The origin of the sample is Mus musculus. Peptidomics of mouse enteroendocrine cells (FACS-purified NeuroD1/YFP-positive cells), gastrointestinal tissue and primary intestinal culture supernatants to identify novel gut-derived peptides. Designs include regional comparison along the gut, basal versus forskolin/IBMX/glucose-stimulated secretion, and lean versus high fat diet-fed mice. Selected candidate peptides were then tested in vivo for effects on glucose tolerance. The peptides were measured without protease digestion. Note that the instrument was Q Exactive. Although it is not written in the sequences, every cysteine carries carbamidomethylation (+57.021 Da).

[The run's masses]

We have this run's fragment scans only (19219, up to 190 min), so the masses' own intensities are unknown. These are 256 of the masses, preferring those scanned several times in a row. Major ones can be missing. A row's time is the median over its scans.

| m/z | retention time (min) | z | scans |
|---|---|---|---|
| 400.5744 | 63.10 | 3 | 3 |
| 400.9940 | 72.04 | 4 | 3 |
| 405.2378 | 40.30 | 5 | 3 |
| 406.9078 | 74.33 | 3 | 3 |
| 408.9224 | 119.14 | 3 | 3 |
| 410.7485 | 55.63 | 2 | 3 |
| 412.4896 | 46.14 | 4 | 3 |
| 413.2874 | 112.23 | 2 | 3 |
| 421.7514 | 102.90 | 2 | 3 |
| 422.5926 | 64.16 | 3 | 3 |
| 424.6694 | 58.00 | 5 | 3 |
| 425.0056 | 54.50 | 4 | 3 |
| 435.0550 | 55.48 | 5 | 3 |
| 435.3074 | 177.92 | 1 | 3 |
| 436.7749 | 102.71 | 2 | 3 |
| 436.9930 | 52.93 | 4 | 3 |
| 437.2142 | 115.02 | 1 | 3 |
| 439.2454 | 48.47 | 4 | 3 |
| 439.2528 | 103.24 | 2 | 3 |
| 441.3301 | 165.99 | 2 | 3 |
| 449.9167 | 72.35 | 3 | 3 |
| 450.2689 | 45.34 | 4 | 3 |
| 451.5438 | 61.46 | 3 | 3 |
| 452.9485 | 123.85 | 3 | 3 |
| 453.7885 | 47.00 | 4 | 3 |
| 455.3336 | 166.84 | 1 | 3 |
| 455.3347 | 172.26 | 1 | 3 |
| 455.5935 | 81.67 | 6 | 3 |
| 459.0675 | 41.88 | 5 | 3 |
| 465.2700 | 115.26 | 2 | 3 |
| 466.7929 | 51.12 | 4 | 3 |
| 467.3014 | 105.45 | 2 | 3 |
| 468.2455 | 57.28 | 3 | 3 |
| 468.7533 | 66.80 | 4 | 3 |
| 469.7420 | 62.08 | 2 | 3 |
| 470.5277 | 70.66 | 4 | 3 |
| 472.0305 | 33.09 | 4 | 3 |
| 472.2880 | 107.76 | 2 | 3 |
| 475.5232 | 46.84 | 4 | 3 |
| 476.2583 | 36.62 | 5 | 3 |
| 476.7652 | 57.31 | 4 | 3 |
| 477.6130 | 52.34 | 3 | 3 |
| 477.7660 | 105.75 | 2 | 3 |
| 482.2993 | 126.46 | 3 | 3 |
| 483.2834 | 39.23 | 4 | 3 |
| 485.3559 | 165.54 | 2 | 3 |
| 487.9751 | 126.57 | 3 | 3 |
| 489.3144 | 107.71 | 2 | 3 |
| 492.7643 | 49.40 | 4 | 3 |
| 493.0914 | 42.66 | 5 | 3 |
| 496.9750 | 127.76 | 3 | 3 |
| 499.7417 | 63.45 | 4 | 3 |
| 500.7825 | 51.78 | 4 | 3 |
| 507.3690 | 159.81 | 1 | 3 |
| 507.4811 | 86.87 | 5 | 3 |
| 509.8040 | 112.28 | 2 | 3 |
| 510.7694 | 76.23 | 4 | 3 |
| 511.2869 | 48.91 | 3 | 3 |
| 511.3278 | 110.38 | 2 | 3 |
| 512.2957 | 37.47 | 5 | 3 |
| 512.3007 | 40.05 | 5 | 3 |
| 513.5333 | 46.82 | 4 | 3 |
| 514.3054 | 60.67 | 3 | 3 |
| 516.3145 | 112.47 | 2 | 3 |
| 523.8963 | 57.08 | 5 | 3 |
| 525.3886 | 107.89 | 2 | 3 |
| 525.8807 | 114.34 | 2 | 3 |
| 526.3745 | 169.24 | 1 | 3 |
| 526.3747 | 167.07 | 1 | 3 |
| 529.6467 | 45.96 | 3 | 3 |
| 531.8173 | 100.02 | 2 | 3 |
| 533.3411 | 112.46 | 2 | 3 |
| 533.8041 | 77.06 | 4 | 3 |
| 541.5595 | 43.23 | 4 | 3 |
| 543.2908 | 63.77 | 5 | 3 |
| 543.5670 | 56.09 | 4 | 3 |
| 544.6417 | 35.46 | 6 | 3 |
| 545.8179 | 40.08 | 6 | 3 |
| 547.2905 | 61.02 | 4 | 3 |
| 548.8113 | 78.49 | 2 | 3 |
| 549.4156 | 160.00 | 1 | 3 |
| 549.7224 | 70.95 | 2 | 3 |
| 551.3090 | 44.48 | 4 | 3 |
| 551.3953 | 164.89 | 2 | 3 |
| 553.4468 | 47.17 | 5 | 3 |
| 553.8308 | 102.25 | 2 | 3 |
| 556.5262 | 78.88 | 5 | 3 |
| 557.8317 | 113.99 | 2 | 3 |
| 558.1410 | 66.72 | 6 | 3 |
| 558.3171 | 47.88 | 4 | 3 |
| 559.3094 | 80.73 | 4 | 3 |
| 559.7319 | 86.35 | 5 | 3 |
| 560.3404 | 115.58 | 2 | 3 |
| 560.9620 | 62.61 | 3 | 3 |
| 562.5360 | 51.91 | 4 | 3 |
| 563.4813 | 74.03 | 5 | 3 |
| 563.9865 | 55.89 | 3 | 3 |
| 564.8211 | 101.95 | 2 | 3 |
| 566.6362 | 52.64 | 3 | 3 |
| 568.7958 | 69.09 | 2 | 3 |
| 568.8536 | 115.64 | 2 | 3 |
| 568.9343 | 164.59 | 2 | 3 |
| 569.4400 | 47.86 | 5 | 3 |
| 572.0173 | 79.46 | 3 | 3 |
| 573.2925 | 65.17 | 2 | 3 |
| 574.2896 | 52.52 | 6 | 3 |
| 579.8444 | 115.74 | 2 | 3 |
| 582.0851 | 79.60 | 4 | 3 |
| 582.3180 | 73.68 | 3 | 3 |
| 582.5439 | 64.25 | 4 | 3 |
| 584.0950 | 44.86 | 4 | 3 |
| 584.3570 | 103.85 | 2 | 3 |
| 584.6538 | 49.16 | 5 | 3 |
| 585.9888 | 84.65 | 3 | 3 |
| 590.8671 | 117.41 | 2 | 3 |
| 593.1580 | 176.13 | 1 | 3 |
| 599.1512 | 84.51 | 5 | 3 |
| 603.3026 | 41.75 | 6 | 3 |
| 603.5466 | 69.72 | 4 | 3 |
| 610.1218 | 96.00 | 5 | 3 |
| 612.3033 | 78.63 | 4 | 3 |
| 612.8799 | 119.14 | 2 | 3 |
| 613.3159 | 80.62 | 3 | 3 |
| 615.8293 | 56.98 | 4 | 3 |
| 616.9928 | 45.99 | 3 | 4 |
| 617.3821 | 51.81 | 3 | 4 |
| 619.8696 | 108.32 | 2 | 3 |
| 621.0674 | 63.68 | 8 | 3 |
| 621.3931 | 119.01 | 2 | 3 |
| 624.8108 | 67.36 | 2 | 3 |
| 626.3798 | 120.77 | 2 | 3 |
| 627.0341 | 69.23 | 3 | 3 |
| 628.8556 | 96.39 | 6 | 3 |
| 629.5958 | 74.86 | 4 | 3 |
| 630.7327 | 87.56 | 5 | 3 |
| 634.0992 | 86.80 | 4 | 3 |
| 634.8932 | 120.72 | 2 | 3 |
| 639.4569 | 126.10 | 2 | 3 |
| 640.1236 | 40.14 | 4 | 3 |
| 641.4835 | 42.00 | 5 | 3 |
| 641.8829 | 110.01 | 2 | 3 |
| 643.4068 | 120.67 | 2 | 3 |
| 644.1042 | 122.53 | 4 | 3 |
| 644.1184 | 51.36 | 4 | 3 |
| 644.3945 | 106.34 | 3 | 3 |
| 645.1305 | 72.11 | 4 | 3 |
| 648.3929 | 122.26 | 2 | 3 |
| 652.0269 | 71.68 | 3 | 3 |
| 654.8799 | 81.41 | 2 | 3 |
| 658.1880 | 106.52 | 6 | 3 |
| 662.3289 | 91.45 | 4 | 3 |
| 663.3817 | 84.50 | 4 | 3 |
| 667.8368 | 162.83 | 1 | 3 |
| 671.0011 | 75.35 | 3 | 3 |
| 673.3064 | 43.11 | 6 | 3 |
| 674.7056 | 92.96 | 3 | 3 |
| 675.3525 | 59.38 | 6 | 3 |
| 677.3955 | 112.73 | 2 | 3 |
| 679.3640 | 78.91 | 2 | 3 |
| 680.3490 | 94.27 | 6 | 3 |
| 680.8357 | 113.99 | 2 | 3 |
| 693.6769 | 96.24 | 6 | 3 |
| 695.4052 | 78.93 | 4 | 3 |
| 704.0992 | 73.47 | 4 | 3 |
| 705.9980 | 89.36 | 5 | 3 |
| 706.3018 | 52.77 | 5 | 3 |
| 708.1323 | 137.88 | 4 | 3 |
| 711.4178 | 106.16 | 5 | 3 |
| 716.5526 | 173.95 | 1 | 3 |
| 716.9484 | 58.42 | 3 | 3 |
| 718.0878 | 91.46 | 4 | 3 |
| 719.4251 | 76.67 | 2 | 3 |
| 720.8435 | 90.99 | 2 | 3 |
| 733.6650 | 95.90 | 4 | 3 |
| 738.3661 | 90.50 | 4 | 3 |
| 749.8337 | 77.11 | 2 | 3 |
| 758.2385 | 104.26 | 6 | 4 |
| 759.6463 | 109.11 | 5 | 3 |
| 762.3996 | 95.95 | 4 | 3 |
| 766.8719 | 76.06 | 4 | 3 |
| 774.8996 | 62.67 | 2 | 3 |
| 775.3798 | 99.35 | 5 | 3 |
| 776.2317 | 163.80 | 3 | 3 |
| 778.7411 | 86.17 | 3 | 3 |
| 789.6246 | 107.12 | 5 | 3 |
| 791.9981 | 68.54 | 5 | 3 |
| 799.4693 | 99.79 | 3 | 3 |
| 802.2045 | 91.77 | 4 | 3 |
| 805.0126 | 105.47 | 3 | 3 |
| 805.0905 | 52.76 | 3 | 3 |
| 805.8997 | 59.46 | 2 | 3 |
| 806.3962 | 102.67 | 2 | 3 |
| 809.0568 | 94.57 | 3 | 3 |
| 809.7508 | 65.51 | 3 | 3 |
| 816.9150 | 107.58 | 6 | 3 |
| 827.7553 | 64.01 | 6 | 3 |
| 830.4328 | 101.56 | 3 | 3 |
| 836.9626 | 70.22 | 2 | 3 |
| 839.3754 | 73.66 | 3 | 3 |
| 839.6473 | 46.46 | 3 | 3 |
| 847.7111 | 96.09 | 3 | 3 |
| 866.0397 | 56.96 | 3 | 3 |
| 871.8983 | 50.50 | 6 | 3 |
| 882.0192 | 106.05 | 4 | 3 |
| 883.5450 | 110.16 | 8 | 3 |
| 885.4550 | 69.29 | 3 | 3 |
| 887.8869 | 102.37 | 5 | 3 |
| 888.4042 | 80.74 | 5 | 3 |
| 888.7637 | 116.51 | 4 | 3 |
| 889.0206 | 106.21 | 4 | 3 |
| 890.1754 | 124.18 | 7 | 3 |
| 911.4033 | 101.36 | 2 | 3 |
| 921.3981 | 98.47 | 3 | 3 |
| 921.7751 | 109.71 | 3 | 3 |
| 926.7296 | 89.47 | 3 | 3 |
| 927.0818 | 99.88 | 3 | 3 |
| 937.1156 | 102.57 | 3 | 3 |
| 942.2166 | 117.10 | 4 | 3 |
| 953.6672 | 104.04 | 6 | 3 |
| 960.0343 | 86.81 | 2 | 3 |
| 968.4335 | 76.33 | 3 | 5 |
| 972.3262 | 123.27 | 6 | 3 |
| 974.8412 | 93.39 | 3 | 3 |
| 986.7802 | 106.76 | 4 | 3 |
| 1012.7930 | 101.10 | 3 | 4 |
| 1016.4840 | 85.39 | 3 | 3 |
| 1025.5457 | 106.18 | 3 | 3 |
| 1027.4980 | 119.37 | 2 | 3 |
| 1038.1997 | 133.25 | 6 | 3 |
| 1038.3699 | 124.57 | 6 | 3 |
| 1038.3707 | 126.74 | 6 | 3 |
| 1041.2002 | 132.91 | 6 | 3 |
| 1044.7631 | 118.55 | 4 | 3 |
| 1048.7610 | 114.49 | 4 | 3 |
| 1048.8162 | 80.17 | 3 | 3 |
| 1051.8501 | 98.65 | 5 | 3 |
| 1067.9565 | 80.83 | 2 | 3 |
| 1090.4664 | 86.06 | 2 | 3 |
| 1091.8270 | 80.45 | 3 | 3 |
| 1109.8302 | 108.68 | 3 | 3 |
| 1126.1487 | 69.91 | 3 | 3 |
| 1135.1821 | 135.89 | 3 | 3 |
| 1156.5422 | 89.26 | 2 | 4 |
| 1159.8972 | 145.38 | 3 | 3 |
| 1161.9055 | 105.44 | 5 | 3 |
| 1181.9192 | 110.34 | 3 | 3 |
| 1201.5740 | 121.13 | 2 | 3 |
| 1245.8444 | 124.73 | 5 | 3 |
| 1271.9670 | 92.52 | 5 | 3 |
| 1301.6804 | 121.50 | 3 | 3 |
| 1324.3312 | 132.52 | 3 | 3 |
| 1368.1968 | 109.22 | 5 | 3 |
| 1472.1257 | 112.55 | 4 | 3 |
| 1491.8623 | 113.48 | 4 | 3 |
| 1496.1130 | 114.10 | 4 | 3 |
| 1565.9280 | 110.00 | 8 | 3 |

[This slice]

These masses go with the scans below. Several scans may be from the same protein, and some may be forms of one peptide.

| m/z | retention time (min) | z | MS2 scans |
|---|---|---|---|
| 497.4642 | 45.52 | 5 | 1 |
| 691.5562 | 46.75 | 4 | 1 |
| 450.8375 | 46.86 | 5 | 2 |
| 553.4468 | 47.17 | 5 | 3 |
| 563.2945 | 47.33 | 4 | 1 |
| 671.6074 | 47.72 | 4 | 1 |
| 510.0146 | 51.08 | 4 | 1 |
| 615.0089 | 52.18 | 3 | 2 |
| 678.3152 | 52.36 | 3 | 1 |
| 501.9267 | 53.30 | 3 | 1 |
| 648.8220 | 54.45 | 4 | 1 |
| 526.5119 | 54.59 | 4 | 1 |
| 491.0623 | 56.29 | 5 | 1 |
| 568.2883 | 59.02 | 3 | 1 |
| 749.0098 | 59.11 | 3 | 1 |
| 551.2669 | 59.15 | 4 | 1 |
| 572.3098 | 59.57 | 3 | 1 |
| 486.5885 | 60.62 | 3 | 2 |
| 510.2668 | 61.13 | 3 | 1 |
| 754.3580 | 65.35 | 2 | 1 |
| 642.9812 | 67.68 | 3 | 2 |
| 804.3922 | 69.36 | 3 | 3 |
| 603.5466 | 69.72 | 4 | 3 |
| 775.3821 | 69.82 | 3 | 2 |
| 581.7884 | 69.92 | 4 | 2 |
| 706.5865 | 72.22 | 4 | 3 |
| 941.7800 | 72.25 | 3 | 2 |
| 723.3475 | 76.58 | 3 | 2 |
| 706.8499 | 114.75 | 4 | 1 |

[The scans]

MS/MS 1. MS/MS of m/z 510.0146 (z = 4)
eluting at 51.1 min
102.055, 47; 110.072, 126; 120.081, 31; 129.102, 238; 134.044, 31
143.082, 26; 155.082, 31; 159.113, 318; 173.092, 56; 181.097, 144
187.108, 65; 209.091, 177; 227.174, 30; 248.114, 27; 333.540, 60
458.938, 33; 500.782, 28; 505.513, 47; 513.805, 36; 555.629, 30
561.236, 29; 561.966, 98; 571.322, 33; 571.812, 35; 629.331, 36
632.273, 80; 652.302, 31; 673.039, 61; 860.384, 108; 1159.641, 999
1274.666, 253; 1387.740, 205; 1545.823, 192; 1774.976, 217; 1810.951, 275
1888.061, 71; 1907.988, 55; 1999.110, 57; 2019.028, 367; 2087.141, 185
Candidates, best first:
1) EPGAHSALDTREEKRLLD - 0.90
Interpreted peaks: a1 at 102.055, imm H at 110.072, y1 at 134.044, int PG at 155.082, b2-H2O at 209.091, int LL at 227.174, precursor-H2O⁴⁺ at 505.513, b6-H2O at 561.236, y9-H2O²⁺ at 571.322, y9-NH3²⁺ at 571.812, b7-H2O at 632.273, b9-H2O at 860.384, y9 at 1159.641, y10 at 1274.666, y11 at 1387.740, y13 at 1545.823, y16 at 1810.951, y17 at 1907.988

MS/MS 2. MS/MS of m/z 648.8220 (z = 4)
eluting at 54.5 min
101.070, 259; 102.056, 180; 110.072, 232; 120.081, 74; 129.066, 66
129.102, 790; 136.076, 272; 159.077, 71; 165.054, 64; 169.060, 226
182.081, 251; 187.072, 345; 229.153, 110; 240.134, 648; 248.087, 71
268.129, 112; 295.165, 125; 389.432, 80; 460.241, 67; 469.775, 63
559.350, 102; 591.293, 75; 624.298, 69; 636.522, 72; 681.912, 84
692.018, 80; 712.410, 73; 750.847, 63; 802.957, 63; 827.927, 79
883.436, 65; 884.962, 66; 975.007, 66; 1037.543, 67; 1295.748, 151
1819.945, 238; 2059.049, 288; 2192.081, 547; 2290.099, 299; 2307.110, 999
Candidates, best first:
1) EGVDDQESLRPSNQQASKEAKIY - 0.90
Interpreted peaks: imm Q at 101.070, a1 at 102.056, imm Y at 136.076, a2 at 159.077, b2-H2O at 169.060, y1 at 182.081, b2 at 187.072, b3-H2O at 268.129, y2 at 295.165, y17²⁺ at 975.007, y9 at 1037.543, y16 at 1819.945, y18-H2O at 2059.049, y19 at 2192.081, y20-NH3 at 2290.099, y20 at 2307.110

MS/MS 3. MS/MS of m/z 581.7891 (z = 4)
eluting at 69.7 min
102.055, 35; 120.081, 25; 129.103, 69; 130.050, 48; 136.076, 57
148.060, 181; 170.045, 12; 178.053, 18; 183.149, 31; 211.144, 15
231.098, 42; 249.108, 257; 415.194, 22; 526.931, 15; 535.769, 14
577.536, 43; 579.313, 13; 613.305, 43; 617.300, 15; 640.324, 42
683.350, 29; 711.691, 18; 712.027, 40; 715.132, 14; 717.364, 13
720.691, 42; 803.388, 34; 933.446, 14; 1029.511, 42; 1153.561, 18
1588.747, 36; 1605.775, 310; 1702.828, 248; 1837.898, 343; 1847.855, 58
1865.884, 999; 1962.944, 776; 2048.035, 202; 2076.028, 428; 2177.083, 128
Candidates, best first:
1) REEVRFPDRQYEPYPITE - 0.90
Interpreted peaks: imm E at 102.055, imm F at 120.081, y1-H2O at 130.050, imm Y at 136.076, y1 at 148.060, int PI-CO at 183.149, int PI at 211.144, y2-H2O at 231.098, y2 at 249.108, b3 at 415.194, precursor-NH3⁴⁺ at 577.536, b12²⁺ at 803.388, b14²⁺ at 933.446, b8 at 1029.511, b12-NH3 at 1588.747, b12 at 1605.775, b13 at 1702.828, a14 at 1837.898, b14 at 1865.884, b15 at 1962.944, a16 at 2048.035, b16 at 2076.028, b17 at 2177.083

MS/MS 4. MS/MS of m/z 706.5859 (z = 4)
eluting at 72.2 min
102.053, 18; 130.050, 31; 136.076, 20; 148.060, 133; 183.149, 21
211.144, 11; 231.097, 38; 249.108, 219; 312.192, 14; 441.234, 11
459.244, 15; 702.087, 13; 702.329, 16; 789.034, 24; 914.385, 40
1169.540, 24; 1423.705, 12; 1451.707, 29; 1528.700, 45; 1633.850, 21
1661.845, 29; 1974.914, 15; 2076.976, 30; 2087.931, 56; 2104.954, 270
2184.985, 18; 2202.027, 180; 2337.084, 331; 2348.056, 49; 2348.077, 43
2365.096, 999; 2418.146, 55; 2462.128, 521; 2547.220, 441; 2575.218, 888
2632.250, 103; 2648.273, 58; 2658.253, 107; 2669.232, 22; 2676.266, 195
Compared with scan 3, this peptide measures about 499.19 Da heavier. The peaks in common include scan 3's y1 and y2. Moved by the same mass: that scan's b3 to 914.385 (b8 here), b8 to 1528.700 (b13 here), b12 to 2104.954 (b17 here), b13 to 2202.027 (b18 here), b14 to 2365.096 (b19 here).
Candidates, best first:
1) GPEESREEVRFPDRQYEPYPITE - 0.90
Interpreted peaks: imm E at 102.053, y1-H2O at 130.050, imm Y at 136.076, y1 at 148.060, int PI-CO at 183.149, int PI at 211.144, y2-H2O at 231.097, y2 at 249.108, int PIT at 312.192, y4-H2O at 441.234, y4 at 459.244, precursor-H2O⁴⁺ at 702.087, b17³⁺ at 702.329, b19³⁺ at 789.034, b8 at 914.385, b10 at 1169.540, b13 at 1528.700, a17 at 2076.976, b17-NH3 at 2087.931, b17 at 2104.954, b18-NH3 at 2184.985, b18 at 2202.027, a19 at 2337.084, b19-NH3 at 2348.056, b19 at 2365.096, b20 at 2462.128, a21 at 2547.220, b21 at 2575.218, a22 at 2648.273, b22-H2O at 2658.253, y21 at 2669.232, b22 at 2676.266

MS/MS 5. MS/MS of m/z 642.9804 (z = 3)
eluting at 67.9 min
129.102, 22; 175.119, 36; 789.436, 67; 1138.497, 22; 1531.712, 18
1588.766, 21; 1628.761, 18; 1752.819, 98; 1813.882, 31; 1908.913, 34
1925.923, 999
Candidates, best first:
1) [Gln->pyro-Glu]-QLGPEESREEVRFPDR - 0.60
2) other - 0.40
Interpreted peaks: y1 at 175.119, y6 at 789.436, b10 at 1138.497, y12-NH3 at 1531.712, y13-NH3 at 1628.761, b15 at 1752.819

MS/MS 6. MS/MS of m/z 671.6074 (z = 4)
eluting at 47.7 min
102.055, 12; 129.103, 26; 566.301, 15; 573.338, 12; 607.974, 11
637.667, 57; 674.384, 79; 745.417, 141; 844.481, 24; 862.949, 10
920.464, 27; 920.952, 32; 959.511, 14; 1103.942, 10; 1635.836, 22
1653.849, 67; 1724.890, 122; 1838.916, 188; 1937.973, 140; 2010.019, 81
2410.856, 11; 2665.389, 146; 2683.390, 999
Candidates, best first:
1) LSEERRPSPKESKEADVATVRLGE - 0.90
Interpreted peaks: imm E at 102.055, y5 at 573.338, y6 at 674.384, y7 at 745.417, y8 at 844.481, b15²⁺ at 862.949, b16²⁺ at 920.464, y9 at 959.511, b14-H2O at 1635.836, b14 at 1653.849, b15 at 1724.890, b18 at 2010.019, precursor at 2683.390

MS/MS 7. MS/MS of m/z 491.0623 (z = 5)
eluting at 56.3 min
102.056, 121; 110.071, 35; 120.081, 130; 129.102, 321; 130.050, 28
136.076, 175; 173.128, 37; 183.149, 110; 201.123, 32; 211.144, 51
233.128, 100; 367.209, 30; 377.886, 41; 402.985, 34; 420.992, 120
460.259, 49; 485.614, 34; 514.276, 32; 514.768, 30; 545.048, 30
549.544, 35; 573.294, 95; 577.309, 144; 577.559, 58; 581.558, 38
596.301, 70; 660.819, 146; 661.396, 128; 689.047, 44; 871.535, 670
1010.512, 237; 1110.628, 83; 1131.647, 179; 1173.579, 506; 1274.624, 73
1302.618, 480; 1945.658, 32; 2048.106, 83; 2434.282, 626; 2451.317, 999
Candidates, best first:
1) EVRFPDRQYEPYPITEKRK - 0.90
Interpreted peaks: a1 at 102.056, imm F at 120.081, y1-H2O at 129.102, imm Y at 136.076, int PI-CO at 183.149, a2 at 201.123, int PI at 211.144, b3-H2O at 367.209, y9³⁺ at 377.886, b4-H2O at 514.276, b8²⁺ at 514.768, b9²⁺ at 596.301, b10²⁺ at 660.819, y5 at 661.396, y7 at 871.535, b8-H2O at 1010.512, y9 at 1131.647, b9-H2O at 1173.579, b10-H2O at 1302.618

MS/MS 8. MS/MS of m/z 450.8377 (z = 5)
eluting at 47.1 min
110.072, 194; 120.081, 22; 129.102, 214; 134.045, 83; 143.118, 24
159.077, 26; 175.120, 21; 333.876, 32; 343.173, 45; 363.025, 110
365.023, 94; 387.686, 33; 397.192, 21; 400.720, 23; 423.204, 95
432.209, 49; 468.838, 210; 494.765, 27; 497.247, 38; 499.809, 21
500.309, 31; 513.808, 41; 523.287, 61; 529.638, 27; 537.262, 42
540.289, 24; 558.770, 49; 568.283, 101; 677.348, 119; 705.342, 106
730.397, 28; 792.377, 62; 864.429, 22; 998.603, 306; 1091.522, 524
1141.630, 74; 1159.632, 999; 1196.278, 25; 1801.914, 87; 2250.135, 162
Candidates, best first:
1) GREPGAHSALDTREEKRLLD - 0.90
Interpreted peaks: imm H at 110.072, y1 at 134.045, int SA at 159.077, b3 at 343.173, b8-H2O²⁺ at 387.686, b4-NH3 at 423.204, b9²⁺ at 432.209, b5 at 497.247, b11-H2O²⁺ at 537.262, a6 at 540.289, b6 at 568.283, a7 at 677.348, b7 at 705.342, b8 at 792.377, b11 at 1091.522, y9-H2O at 1141.630, y9 at 1159.632

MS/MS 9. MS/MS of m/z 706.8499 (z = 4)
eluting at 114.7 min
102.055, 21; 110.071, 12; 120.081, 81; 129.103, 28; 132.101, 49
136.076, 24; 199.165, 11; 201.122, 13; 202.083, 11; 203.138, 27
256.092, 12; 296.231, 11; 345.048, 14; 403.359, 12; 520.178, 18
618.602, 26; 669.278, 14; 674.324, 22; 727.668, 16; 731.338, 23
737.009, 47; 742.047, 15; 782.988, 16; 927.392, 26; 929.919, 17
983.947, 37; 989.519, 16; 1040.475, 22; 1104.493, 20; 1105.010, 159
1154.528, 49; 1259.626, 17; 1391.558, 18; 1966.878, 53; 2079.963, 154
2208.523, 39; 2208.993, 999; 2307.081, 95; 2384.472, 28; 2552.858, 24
Candidates, best first:
1) PVDNRDHNEEMVTRCIIEVLSNAL - 0.90
Interpreted peaks: imm E at 102.055, imm H at 110.071, y1 at 132.101, int VT at 201.122, int SN at 202.083, y2 at 203.138, b15³⁺ at 618.602, b11²⁺ at 669.278, b18³⁺ at 737.009, b15²⁺ at 927.392, b16²⁺ at 983.947, b17²⁺ at 1040.475, b18²⁺ at 1105.010, b19²⁺ at 1154.528, b16 at 1966.878, b17 at 2079.963, b18 at 2208.993

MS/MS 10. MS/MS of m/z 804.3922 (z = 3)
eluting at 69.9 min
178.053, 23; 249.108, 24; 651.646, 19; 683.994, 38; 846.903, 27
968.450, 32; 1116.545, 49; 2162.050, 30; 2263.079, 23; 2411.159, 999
Compared with scan 3, the neutral mass is about 87.03 Da heavier. Shared peaks include scan 3's y2. Shifted by that mass, divided by the ion's charge: that scan's b8 to 1116.545 (b9 here), b12²⁺ to 846.903 (b13²⁺ here).
Candidates, best first:
1) SREEVRFPDRQYEPYPITE - 0.60
2) other - 0.40
Interpreted peaks: y2 at 249.108, b13²⁺ at 846.903, b15-NH3²⁺ at 968.450, b9 at 1116.545, precursor at 2411.159

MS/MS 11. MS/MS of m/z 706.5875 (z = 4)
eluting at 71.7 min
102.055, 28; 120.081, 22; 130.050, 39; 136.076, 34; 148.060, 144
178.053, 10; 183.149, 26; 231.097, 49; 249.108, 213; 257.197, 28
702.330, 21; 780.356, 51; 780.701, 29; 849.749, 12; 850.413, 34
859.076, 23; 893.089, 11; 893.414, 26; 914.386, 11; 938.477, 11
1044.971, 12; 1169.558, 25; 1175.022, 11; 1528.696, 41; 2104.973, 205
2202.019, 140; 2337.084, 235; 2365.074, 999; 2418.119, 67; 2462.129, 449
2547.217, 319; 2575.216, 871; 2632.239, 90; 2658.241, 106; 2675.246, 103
Same precursor as scan 4. Shared peaks include scan 4's b17, b17³⁺, b18, b19, b20, b21, y1 and y2.
Candidates, best first:
1) GPEESREEVRFPDRQYEPYPITE - 0.90
Interpreted peaks: imm E at 102.055, imm F at 120.081, y1-H2O at 130.050, imm Y at 136.076, y1 at 148.060, y2-H2O at 231.097, y2 at 249.108, b17³⁺ at 702.330, b21³⁺ at 859.076, b8 at 914.386, b10 at 1169.558, b13 at 1528.696, b17 at 2104.973, b18 at 2202.019, a19 at 2337.084, b19 at 2365.074, b20 at 2462.129, a21 at 2547.217, b21 at 2575.216, b22-H2O at 2658.241

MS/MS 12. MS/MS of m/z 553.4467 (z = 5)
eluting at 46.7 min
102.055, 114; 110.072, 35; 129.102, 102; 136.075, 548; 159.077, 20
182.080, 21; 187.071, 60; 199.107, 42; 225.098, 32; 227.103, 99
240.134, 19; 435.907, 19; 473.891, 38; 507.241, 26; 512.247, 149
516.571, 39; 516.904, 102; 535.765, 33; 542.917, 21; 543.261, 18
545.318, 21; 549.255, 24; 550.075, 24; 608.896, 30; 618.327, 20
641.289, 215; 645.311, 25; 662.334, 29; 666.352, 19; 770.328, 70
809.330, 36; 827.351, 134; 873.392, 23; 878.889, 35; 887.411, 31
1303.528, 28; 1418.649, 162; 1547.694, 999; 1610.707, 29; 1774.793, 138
Candidates, best first:
1) SHHLAHYRASEEEPEYGEESRSY - 0.90
Interpreted peaks: imm E at 102.055, imm H at 110.072, imm Y at 136.075, int AS at 159.077, y1 at 182.080, int GE at 187.071, int EP-CO at 199.107, b2 at 225.098, int EP at 227.103, y4 at 512.247, b13³⁺ at 516.571, y5 at 641.289, b11²⁺ at 645.311, y6 at 770.328, y7-H2O at 809.330, y7 at 827.351, b15-NH3²⁺ at 878.889, b15²⁺ at 887.411, b12 at 1418.649, b13 at 1547.694

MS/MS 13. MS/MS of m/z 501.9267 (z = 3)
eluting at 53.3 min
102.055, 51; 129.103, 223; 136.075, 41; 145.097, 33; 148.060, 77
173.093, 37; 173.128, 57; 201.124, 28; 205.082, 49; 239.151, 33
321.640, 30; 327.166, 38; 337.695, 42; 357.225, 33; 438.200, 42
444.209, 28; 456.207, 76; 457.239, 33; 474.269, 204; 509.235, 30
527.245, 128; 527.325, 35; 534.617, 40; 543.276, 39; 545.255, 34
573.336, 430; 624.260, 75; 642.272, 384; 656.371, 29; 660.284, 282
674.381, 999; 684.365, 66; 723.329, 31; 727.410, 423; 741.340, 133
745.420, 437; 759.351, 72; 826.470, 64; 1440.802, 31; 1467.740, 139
Against scan 6, the neutral mass is about 1179.64 Da lighter. The peaks in common include that scan's y5, y6 and y7. Shifted by that mass: that scan's b15 to 545.255 (b5 here).
Candidates, best first:
1) ESKEADVATVRLGE - 0.99
Interpreted peaks: a1 at 102.055, y1 at 148.060, b3²⁺ at 173.093, int TV-CO at 173.128, int TV at 201.124, y2 at 205.082, b6-H2O²⁺ at 321.640, b3-H2O at 327.166, y6²⁺ at 337.695, int TVR at 357.225, int KEAD at 444.209, b4-H2O at 456.207, y4-NH3 at 457.239, y4 at 474.269, b5-H2O at 527.245, b5 at 545.255, y5 at 573.336, b6-H2O at 642.272, y6-H2O at 656.371, b6 at 660.284, y6 at 674.381, y7-H2O at 727.410, b7-H2O at 741.340, y7 at 745.420, b7 at 759.351, y8-H2O at 826.470

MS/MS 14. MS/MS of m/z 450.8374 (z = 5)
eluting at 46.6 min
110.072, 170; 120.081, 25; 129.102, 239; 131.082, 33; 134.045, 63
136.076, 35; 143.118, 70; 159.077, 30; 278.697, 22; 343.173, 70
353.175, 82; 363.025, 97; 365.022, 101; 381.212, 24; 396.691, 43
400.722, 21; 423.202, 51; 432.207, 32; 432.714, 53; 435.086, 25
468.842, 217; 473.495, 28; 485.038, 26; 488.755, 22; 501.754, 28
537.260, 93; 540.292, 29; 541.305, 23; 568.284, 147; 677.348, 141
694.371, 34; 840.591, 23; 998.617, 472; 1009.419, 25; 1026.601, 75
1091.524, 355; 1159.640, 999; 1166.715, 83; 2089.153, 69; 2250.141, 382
Same precursor as scan 8. Recurring here: scan 8's b3, b6, b9²⁺, b11, y1 and y9.
Candidates, best first:
1) GREPGAHSALDTREEKRLLD - 0.90
Interpreted peaks: imm H at 110.072, int SA-CO at 131.082, y1 at 134.045, int SA at 159.077, b3 at 343.173, b7²⁺ at 353.175, b8²⁺ at 396.691, b4-NH3 at 423.202, b9²⁺ at 432.207, b10²⁺ at 488.755, b11-H2O²⁺ at 537.260, a6 at 540.292, b6 at 568.284, b11 at 1091.524, y9 at 1159.640

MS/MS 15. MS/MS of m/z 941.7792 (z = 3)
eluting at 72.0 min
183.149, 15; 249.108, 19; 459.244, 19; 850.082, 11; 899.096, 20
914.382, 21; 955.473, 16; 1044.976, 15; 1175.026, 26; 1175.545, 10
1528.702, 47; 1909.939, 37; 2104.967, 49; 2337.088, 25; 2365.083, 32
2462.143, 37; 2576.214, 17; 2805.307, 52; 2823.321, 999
The same neutral mass as scan 4, in a different charge state and at about the same time. Shared peaks include that scan's b8, b13, b17, b19, b20, y2 and y4.
Candidates, best first:
1) GPEESREEVRFPDRQYEPYPITE - 0.90
Interpreted peaks: y2 at 249.108, y4 at 459.244, b8 at 914.382, y15²⁺ at 955.473, b13 at 1528.702, y15 at 1909.939, b17 at 2104.967, a19 at 2337.088, b19 at 2365.083, b20 at 2462.143, precursor at 2823.321

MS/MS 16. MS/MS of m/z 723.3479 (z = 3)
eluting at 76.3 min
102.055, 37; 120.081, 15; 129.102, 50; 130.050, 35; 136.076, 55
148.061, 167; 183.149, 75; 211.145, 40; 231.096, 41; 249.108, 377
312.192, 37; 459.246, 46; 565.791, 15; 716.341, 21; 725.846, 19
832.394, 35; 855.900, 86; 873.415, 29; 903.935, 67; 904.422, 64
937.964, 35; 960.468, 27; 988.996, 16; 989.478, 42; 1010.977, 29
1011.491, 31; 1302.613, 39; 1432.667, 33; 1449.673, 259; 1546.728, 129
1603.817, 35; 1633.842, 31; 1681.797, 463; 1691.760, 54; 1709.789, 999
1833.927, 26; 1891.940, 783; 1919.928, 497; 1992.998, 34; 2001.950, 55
Compared with scan 3, this peptide measures about 156.11 Da lighter. Shared peaks include that scan's y1 and y2. Shifted by that mass: scan 3's b8 to 873.415 (b7 here), b12 to 1449.673 (b11 here), b13 to 1546.728 (b12 here), b14 to 1709.789 (b13 here), b16 to 1919.928 (b15 here).
Candidates, best first:
1) EEVRFPDRQYEPYPITE - 0.90
Interpreted peaks: a1 at 102.055, imm F at 120.081, y1-H2O at 130.050, imm Y at 136.076, y1 at 148.061, int PI-CO at 183.149, int PI at 211.145, a2 at 231.096, y2 at 249.108, int PIT at 312.192, y4 at 459.246, b11-H2O²⁺ at 716.341, b7 at 873.415, b14²⁺ at 903.935, b15²⁺ at 960.468, b8-H2O at 1011.491, b10-H2O at 1302.613, b11 at 1449.673, b12 at 1546.728, a13 at 1681.797, b13 at 1709.789, y15-H2O at 1891.940, b15 at 1919.928

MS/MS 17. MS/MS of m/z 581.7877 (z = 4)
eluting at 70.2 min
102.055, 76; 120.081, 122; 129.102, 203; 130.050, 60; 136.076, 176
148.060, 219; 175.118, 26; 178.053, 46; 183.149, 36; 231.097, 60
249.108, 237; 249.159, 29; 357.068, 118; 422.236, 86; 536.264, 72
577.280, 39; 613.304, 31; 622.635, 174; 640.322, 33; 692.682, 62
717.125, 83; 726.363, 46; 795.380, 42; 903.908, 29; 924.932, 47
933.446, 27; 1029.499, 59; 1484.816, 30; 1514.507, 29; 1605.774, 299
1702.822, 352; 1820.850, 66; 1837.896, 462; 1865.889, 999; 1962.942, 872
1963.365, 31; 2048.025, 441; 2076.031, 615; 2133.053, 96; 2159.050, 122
Same precursor as scan 3. The peaks in common include that scan's b12, b13, b14, b14²⁺, b15, b16, y1 and y2.
Candidates, best first:
1) REEVRFPDRQYEPYPITE - 0.90
Interpreted peaks: imm E at 102.055, imm F at 120.081, y1-H2O at 130.050, imm Y at 136.076, y1 at 148.060, y2-H2O at 231.097, y2 at 249.108, precursor-H2O⁴⁺ at 577.280, b14³⁺ at 622.635, b16³⁺ at 692.682, b17³⁺ at 726.363, b14-NH3²⁺ at 924.932, b14²⁺ at 933.446, b12 at 1605.774, b13 at 1702.822, a14 at 1837.896, b14 at 1865.889, b15 at 1962.942, a16 at 2048.025, b16 at 2076.031, b17-H2O at 2159.050

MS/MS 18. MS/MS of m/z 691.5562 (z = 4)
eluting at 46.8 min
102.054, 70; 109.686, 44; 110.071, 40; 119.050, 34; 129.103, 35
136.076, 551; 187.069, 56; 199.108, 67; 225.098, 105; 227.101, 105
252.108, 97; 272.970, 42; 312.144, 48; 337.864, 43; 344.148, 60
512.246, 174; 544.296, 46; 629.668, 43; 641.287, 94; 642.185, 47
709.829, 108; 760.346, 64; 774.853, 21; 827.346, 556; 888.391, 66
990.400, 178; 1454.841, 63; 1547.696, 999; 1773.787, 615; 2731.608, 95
Same neutral mass as scan 12, at another charge and at about the same time. Recurring here: that scan's b2, b13, y4, y5 and y7.
Candidates, best first:
1) SHHLAHYRASEEEPEYGEESRSY - 0.90
Interpreted peaks: imm E at 102.054, imm H at 110.071, imm Y at 136.076, int GE at 187.069, int EP-CO at 199.108, b2 at 225.098, int EP at 227.101, y5-H2O²⁺ at 312.144, b3-H2O at 344.148, y4 at 512.246, y5 at 641.287, b12²⁺ at 709.829, y7 at 827.346, y8 at 990.400, b13 at 1547.696, b15 at 1773.787

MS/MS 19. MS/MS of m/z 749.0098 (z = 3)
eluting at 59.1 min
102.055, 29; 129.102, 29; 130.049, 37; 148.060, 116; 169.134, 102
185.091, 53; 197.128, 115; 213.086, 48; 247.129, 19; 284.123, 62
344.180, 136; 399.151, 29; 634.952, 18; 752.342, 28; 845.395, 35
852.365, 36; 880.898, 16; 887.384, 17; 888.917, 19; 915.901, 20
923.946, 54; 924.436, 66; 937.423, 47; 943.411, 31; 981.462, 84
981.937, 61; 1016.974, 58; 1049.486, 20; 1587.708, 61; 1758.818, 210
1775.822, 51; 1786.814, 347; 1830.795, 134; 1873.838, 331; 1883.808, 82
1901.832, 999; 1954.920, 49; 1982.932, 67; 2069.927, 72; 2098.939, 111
Candidates, best first:
1) DPADASGTRWASSREDAGAPVE - 0.90
Interpreted peaks: imm E at 102.055, y1-H2O at 130.049, y1 at 148.060, int PV-CO at 169.134, a2 at 185.091, int PV at 197.128, b2 at 213.086, y2 at 247.129, b3 at 284.123, y3 at 344.180, b4 at 399.151, b17²⁺ at 887.384, b18²⁺ at 915.901, y18²⁺ at 923.946, y20²⁺ at 1016.974, b21²⁺ at 1049.486, b15 at 1587.708, y17-NH3 at 1758.818, y17 at 1775.822, b18 at 1830.795, a19 at 1873.838, b19-H2O at 1883.808, b19 at 1901.832

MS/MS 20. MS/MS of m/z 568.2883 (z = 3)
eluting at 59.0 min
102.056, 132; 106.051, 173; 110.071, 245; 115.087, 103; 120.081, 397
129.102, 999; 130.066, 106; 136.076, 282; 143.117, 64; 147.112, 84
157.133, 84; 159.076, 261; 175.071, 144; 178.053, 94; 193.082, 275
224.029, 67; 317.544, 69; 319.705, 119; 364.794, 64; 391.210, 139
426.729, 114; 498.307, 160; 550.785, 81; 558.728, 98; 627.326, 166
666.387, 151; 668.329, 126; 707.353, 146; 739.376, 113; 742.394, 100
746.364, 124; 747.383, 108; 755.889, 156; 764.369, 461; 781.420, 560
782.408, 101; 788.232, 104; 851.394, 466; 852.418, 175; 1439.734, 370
Candidates, best first:
1) LLRDPADASGTRWASS - 0.99
Interpreted peaks: y1 at 106.051, int AS at 159.076, y2-H2O at 175.071, y2 at 193.082, b7²⁺ at 391.210, b8²⁺ at 426.729, b4 at 498.307, b12²⁺ at 627.326, b6 at 666.387, y6 at 707.353, y7-H2O at 746.364, b14-NH3²⁺ at 747.383, b14²⁺ at 755.889, y7 at 764.369, b7 at 781.420, y8 at 851.394, b13 at 1439.734

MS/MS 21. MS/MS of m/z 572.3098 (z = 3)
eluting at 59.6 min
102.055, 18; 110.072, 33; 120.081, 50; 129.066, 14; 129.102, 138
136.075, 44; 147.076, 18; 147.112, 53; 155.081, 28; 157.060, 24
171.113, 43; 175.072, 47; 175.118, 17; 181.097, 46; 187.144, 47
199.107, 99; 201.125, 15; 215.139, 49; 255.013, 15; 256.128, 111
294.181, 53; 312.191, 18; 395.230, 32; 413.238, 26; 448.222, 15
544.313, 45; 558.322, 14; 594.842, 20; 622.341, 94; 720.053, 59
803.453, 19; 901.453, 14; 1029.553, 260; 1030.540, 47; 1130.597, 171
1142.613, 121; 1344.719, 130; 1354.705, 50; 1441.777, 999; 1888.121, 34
Candidates, best first:
1) SSVPTITPECRQVLK - 0.99
Interpreted peaks: imm E at 102.055, y1-H2O at 129.102, a2 at 147.076, y1 at 147.112, b2-H2O at 157.060, int PT-CO at 171.113, b2 at 175.072, int PT-H2O at 181.097, int TI-CO at 187.144, int PT at 199.107, int TI at 215.139, b3-H2O at 256.128, int PTI-H2O at 294.181, int PTI at 312.191, int PTIT at 413.238, y10²⁺ at 622.341, y6 at 803.453, y8 at 1029.553, y9 at 1130.597, y11 at 1344.719, y12 at 1441.777

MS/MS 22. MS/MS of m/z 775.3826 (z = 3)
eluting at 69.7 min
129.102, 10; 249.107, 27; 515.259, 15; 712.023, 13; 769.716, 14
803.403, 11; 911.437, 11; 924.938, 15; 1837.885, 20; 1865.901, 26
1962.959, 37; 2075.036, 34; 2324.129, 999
Same neutral mass as scan 3, at another charge and at about the same time. The peaks in common include scan 3's b12²⁺, b14, b15 and y2.
Candidates, best first:
1) REEVRFPDRQYEPYPITE - 0.90
Interpreted peaks: y2 at 249.107, b8²⁺ at 515.259, precursor-NH3³⁺ at 769.716, b12²⁺ at 803.403, b14-NH3²⁺ at 924.938, b14 at 1865.901, b15 at 1962.959, precursor at 2324.129

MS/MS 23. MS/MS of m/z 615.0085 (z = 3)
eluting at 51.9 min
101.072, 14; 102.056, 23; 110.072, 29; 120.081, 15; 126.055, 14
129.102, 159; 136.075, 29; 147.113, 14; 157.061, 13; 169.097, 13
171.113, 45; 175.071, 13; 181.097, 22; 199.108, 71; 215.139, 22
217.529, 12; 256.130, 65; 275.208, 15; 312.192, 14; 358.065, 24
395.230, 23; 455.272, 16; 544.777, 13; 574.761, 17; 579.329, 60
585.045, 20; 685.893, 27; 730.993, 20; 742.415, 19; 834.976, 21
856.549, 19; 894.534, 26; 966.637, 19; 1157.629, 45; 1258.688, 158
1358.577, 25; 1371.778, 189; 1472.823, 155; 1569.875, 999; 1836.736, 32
Against scan 21, the neutral mass is about 128.10 Da heavier. Shared peaks include that scan's b2 and y1. Shifted by that mass: that scan's y9 to 1258.688 (y10 here), y11 to 1472.823 (y12 here), y12 to 1569.875 (y13 here).
Candidates, best first:
1) SSVPTITPECRQVLKK - 0.99
Interpreted peaks: imm Q at 101.072, imm E at 102.056, y1-H2O at 129.102, y1 at 147.113, b2-H2O at 157.061, int PT-CO at 171.113, b2 at 175.071, int PT-H2O at 181.097, int PT at 199.108, int TI at 215.139, b3-H2O at 256.130, y2 at 275.208, int PTI at 312.192, y9²⁺ at 579.329, y14²⁺ at 834.976, y10 at 1258.688, y11 at 1371.778, y12 at 1472.823, y13 at 1569.875

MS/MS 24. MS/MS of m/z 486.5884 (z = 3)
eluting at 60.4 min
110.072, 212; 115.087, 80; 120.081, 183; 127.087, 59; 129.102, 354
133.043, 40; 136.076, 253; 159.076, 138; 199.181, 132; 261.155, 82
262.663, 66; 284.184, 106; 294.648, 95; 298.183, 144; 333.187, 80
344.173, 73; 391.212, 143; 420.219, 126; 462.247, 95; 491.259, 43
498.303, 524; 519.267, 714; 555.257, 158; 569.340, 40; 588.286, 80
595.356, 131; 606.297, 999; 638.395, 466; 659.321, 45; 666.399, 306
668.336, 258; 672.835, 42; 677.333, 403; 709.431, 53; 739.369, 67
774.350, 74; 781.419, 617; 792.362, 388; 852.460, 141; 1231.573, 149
Relative to scan 20, the neutral mass is about 245.10 Da lighter. Recurring here: scan 20's b4, b6, b7 and b7²⁺. Moved by the same mass: scan 20's y6 to 462.247 (y3 here), y7 to 519.267 (y4 here), y8 to 606.297 (y5 here).
Candidates, best first:
1) LLRDPADASGTRW - 0.99
Interpreted peaks: int AS at 159.076, a2 at 199.181, y5-H2O²⁺ at 294.648, b5²⁺ at 298.183, y2-NH3 at 344.173, b7²⁺ at 391.212, y3 at 462.247, b4 at 498.303, y4 at 519.267, y5-H2O at 588.286, b5 at 595.356, y5 at 606.297, a6 at 638.395, y6-H2O at 659.321, b6 at 666.399, y12²⁺ at 672.835, y6 at 677.333, y7-H2O at 774.350, b7 at 781.419, y7 at 792.362, b8 at 852.460, y11 at 1231.573

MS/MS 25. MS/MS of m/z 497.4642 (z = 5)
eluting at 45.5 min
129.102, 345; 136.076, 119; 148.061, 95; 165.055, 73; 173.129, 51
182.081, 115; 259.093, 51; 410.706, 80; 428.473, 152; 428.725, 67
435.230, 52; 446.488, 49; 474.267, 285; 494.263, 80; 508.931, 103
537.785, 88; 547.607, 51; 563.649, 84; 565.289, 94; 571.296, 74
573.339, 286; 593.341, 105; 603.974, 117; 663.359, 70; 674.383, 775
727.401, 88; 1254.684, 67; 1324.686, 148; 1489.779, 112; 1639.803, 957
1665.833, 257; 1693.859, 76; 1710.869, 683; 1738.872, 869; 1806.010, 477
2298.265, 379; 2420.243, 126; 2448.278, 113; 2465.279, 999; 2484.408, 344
Against scan 13, this peptide measures about 979.53 Da heavier. Recurring here: scan 13's y1, y4, y5 and y6. Shifted by that mass: that scan's b6 to 1639.803 (b14 here), b7 to 1738.872 (b15 here).
Candidates, best first:
1) EERRPSPKESKEADVATVRLGE - 0.90
Interpreted peaks: y1 at 148.061, b2 at 259.093, y4 at 474.267, b13³⁺ at 508.931, b4 at 571.296, y5 at 573.339, b16³⁺ at 603.974, y6 at 674.383, b11 at 1324.686, b14 at 1639.803, a15 at 1710.869, b15 at 1738.872

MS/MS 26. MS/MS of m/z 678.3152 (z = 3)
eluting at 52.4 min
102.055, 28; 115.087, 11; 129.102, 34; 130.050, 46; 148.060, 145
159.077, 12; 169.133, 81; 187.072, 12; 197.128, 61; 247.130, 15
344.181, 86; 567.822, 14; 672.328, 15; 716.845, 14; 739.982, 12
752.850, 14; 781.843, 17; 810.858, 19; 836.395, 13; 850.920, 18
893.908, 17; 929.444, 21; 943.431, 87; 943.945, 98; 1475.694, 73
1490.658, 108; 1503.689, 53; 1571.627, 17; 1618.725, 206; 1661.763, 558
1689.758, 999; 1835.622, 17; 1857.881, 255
Against scan 19, the neutral mass is about 212.08 Da lighter. The peaks in common include scan 19's y1, y2 and y3. Moved by the same mass: scan 19's b4 to 187.072 (b2 here), b18 to 1618.725 (b16 here), b19 to 1689.758 (b17 here).
Candidates, best first:
1) ADASGTRWASSREDAGAPVE - 0.90
Interpreted peaks: imm E at 102.055, y1-H2O at 130.050, y1 at 148.060, a2 at 159.077, int PV-CO at 169.133, b2 at 187.072, int PV at 197.128, y2 at 247.130, y3 at 344.181, y16-NH3²⁺ at 836.395, b18²⁺ at 893.908, b14 at 1490.658, b16 at 1618.725, a17 at 1661.763, b17 at 1689.758

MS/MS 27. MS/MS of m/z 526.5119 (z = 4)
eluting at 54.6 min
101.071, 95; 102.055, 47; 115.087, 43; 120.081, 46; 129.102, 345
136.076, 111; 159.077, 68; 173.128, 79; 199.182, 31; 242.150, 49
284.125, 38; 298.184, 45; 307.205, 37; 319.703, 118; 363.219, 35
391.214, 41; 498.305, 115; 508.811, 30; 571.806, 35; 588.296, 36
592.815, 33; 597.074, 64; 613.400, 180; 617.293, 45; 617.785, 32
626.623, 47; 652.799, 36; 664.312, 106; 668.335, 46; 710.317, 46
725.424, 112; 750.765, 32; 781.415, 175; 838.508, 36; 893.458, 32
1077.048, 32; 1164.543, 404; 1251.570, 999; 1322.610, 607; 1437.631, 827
Against scan 20, this peptide measures about 400.18 Da heavier. The peaks in common include that scan's b4, b7 and b7²⁺. Moved by the same mass: scan 20's y7 to 1164.543 (y10 here), y8 to 1251.570 (y11 here).
Candidates, best first:
1) LLRDPADASGTRWASSRED - 0.90
Interpreted peaks: imm E at 102.055, int AS at 159.077, a2 at 199.182, int DPA at 284.125, b5²⁺ at 298.184, b7²⁺ at 391.214, b4 at 498.305, y11-H2O²⁺ at 617.293, y11-NH3²⁺ at 617.785, y12-H2O²⁺ at 652.799, y13-H2O²⁺ at 710.317, b7 at 781.415, y10 at 1164.543, y11 at 1251.570, y12 at 1322.610, y13 at 1437.631

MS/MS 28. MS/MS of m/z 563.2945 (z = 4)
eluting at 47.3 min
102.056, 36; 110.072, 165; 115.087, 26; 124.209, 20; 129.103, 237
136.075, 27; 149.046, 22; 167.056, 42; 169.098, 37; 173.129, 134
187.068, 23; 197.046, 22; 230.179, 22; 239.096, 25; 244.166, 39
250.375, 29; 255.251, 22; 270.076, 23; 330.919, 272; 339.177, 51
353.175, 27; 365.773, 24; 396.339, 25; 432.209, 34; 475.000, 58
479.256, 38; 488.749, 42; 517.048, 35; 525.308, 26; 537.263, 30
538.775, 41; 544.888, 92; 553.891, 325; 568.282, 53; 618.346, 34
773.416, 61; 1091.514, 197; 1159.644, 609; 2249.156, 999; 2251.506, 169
Same neutral mass as scan 14, at another charge. Shared peaks include scan 14's b6, b7²⁺, b9²⁺, b10²⁺, b11 and y9.
Candidates, best first:
1) GREPGAHSALDTREEKRLLD - 0.90
Interpreted peaks: imm E at 102.056, imm H at 110.072, b7²⁺ at 353.175, b9²⁺ at 432.209, b10²⁺ at 488.749, b11-H2O²⁺ at 537.263, b6 at 568.282, y13²⁺ at 773.416, b11 at 1091.514, y9 at 1159.644

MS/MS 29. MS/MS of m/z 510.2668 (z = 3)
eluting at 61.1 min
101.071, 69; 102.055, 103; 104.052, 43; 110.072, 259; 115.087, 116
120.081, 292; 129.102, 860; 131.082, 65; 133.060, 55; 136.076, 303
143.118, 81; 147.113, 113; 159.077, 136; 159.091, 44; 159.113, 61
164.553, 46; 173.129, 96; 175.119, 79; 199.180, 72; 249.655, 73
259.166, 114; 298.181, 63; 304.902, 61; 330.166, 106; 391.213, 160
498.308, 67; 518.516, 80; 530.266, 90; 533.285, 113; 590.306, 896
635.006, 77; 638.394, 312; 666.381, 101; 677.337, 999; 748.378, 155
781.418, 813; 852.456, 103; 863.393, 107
Relative to scan 24, the neutral mass is about 71.04 Da heavier. The peaks in common include that scan's b4, b5²⁺, b7, b7²⁺ and b8. Moved by the same mass: scan 24's b5 to 666.381 (b6 here), y3 to 533.285 (y4 here), y4 to 590.306 (y5 here), y5 to 677.337 (y6 here), y6 to 748.378 (y7 here).
Candidates, best first:
1) LLRDPADASGTRWA - 0.99
Interpreted peaks: int AS-CO at 131.082, int AS at 159.077, imm W at 159.091, a2 at 199.180, b4²⁺ at 249.655, b5²⁺ at 298.181, y6-H2O²⁺ at 330.166, b7²⁺ at 391.213, b4 at 498.308, y4 at 533.285, y5 at 590.306, a6 at 638.394, b6 at 666.381, y6 at 677.337, y7 at 748.378, b7 at 781.418, b8 at 852.456, y8 at 863.393

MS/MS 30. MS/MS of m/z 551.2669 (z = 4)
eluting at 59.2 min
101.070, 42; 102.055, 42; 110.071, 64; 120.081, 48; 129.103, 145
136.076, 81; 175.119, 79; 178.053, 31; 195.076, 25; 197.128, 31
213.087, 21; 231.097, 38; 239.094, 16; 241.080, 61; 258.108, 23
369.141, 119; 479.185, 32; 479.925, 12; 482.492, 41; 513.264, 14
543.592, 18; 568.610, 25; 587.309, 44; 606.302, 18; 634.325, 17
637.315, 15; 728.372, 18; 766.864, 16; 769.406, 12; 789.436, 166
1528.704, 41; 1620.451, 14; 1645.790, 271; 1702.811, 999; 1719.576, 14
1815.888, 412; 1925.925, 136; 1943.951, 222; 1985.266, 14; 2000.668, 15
Candidates, best first:
1) EEQLGPEESREEVRFPDR - 0.90
Interpreted peaks: imm Q at 101.070, a1 at 102.055, imm F at 120.081, y1 at 175.119, int PD at 213.087, a2 at 231.097, b2-H2O at 241.080, int EQ at 258.108, b3-H2O at 369.141, y10-NH3²⁺ at 637.315, y6 at 789.436, y13 at 1645.790, y14 at 1702.811, y15 at 1815.888, y16 at 1943.951

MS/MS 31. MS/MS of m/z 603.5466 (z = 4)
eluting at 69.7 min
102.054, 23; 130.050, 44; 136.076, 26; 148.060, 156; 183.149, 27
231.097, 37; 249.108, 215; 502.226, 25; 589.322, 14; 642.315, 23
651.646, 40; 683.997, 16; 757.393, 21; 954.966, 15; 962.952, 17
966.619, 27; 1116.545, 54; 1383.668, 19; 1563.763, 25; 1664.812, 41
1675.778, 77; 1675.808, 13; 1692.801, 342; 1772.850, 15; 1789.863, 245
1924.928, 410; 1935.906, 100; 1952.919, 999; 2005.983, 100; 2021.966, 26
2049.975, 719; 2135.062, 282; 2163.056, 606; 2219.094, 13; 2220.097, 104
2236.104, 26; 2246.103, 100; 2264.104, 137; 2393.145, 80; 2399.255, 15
Relative to scan 3, the neutral mass is about 87.03 Da heavier. The peaks in common include scan 3's y1 and y2. Moved by the same mass: that scan's b3 to 502.226 (b4 here), b8 to 1116.545 (b9 here), b12 to 1692.801 (b13 here), b13 to 1789.863 (b14 here), b14 to 1952.919 (b15 here).
Candidates, best first:
1) SREEVRFPDRQYEPYPITE - 0.99
Interpreted peaks: imm E at 102.054, y1-H2O at 130.050, imm Y at 136.076, y1 at 148.060, y2-H2O at 231.097, y2 at 249.108, b4 at 502.226, b15³⁺ at 651.646, b16³⁺ at 683.997, b6 at 757.393, b9 at 1116.545, b11-NH3 at 1383.668, b12 at 1563.763, a13 at 1664.812, b13-NH3 at 1675.778, b13 at 1692.801, b14 at 1789.863, a15 at 1924.928, b15-NH3 at 1935.906, b15 at 1952.919, y16-NH3 at 2021.966, b16 at 2049.975, a17 at 2135.062, b17 at 2163.056, a18 at 2236.104, b18-H2O at 2246.103, b18 at 2264.104

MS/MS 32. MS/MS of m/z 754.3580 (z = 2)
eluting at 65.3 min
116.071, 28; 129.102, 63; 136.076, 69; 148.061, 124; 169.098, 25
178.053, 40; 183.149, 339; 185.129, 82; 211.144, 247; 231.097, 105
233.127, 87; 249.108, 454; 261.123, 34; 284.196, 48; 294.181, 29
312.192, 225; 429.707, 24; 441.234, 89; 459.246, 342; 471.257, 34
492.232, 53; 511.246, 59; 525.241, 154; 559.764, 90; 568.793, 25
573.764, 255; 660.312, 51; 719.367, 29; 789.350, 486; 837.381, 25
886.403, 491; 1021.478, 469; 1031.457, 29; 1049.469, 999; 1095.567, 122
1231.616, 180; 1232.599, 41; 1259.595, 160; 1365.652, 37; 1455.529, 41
Against scan 16, the neutral mass is about 660.32 Da lighter. The peaks in common include scan 16's y1, y2 and y4. Shifted by that mass, divided by the ion's charge: that scan's b11 to 789.350 (b6 here), b12 to 886.403 (b7 here), b13 to 1049.469 (b8 here), b14²⁺ to 573.764 (b9²⁺ here), b15 to 1259.595 (b10 here).
Candidates, best first:
1) PDRQYEPYPITE - 0.99
Interpreted peaks: imm Y at 136.076, y1 at 148.061, int PI-CO at 183.149, int PI at 211.144, y2-H2O at 231.097, int PY-CO at 233.127, y2 at 249.108, int PY at 261.123, int PIT-H2O at 294.181, int PIT at 312.192, y4-H2O at 441.234, y4 at 459.246, int PYPI at 471.257, b8²⁺ at 525.241, b9²⁺ at 573.764, b5 at 660.312, y6 at 719.367, b6 at 789.350, b7 at 886.403, a8 at 1021.478, b8-H2O at 1031.457, b8 at 1049.469, a10 at 1231.616, b10 at 1259.595

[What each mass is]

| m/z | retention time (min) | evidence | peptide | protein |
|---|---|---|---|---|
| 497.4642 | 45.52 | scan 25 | EERRPSPKESKEADVATVRLGE | Chgb |
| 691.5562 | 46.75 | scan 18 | SHHLAHYRASEEEPEYGEESRSY | Chgb |
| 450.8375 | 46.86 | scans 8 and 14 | GREPGAHSALDTREEKRLLD | Chgb |
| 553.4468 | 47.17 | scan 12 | SHHLAHYRASEEEPEYGEESRSY | Chgb |
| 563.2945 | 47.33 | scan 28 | GREPGAHSALDTREEKRLLD | Chgb |
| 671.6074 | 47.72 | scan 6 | LSEERRPSPKESKEADVATVRLGE | Chgb |
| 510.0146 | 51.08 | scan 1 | EPGAHSALDTREEKRLLD | Chgb |
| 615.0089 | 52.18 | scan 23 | SSVPTITPECRQVLKK | Chgb |
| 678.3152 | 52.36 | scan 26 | ADASGTRWASSREDAGAPVE | Chgb |
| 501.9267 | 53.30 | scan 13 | ESKEADVATVRLGE | Chgb |
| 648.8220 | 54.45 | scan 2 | EGVDDQESLRPSNQQASKEAKIY | Chgb |
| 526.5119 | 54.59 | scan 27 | LLRDPADASGTRWASSRED | Chgb |
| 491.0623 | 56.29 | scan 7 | EVRFPDRQYEPYPITEKRK | Chgb |
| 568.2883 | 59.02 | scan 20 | LLRDPADASGTRWASS | Chgb |
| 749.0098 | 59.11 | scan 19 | DPADASGTRWASSREDAGAPVE | Chgb |
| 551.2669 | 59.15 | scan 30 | EEQLGPEESREEVRFPDR | Chgb |
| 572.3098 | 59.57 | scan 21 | SSVPTITPECRQVLK | Chgb |
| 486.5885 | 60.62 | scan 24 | LLRDPADASGTRW | Chgb |
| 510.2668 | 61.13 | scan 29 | LLRDPADASGTRWA | Chgb |
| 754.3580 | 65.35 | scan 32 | PDRQYEPYPITE | Chgb |
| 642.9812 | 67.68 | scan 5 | [Gln->pyro-Glu]-QLGPEESREEVRFPDR (uncertain) | Chgb, if the peptide is right |
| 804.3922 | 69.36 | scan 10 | SREEVRFPDRQYEPYPITE (uncertain) | Chgb, if the peptide is right |
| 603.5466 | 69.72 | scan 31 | SREEVRFPDRQYEPYPITE | Chgb |
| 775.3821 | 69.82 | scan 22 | REEVRFPDRQYEPYPITE | Chgb |
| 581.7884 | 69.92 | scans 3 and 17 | REEVRFPDRQYEPYPITE | Chgb |
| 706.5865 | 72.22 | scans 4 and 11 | GPEESREEVRFPDRQYEPYPITE | Chgb |
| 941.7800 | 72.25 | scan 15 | GPEESREEVRFPDRQYEPYPITE | Chgb |
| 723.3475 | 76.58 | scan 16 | EEVRFPDRQYEPYPITE | Chgb |
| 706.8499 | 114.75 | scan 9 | PVDNRDHNEEMVTRCIIEVLSNAL | Chgb |

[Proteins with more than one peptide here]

- Scans 1, 2, 3, 4, 6, 7, 8, 9, 11, 12, 13, 14, 15, 16, 17, 18, 19, 20, 21, 22, 23, 24, 25, 26, 27, 28, 29, 30, 31 and 32: 23 peptides of Secretogranin-1 (Chgb, P16014). These scans cover residues 22-45, 48-63, 85-109, 131-153, 307-330, 333-355, 421-440 and 485-514 of its 677 residues. Scans 5 and 10 may belong here too.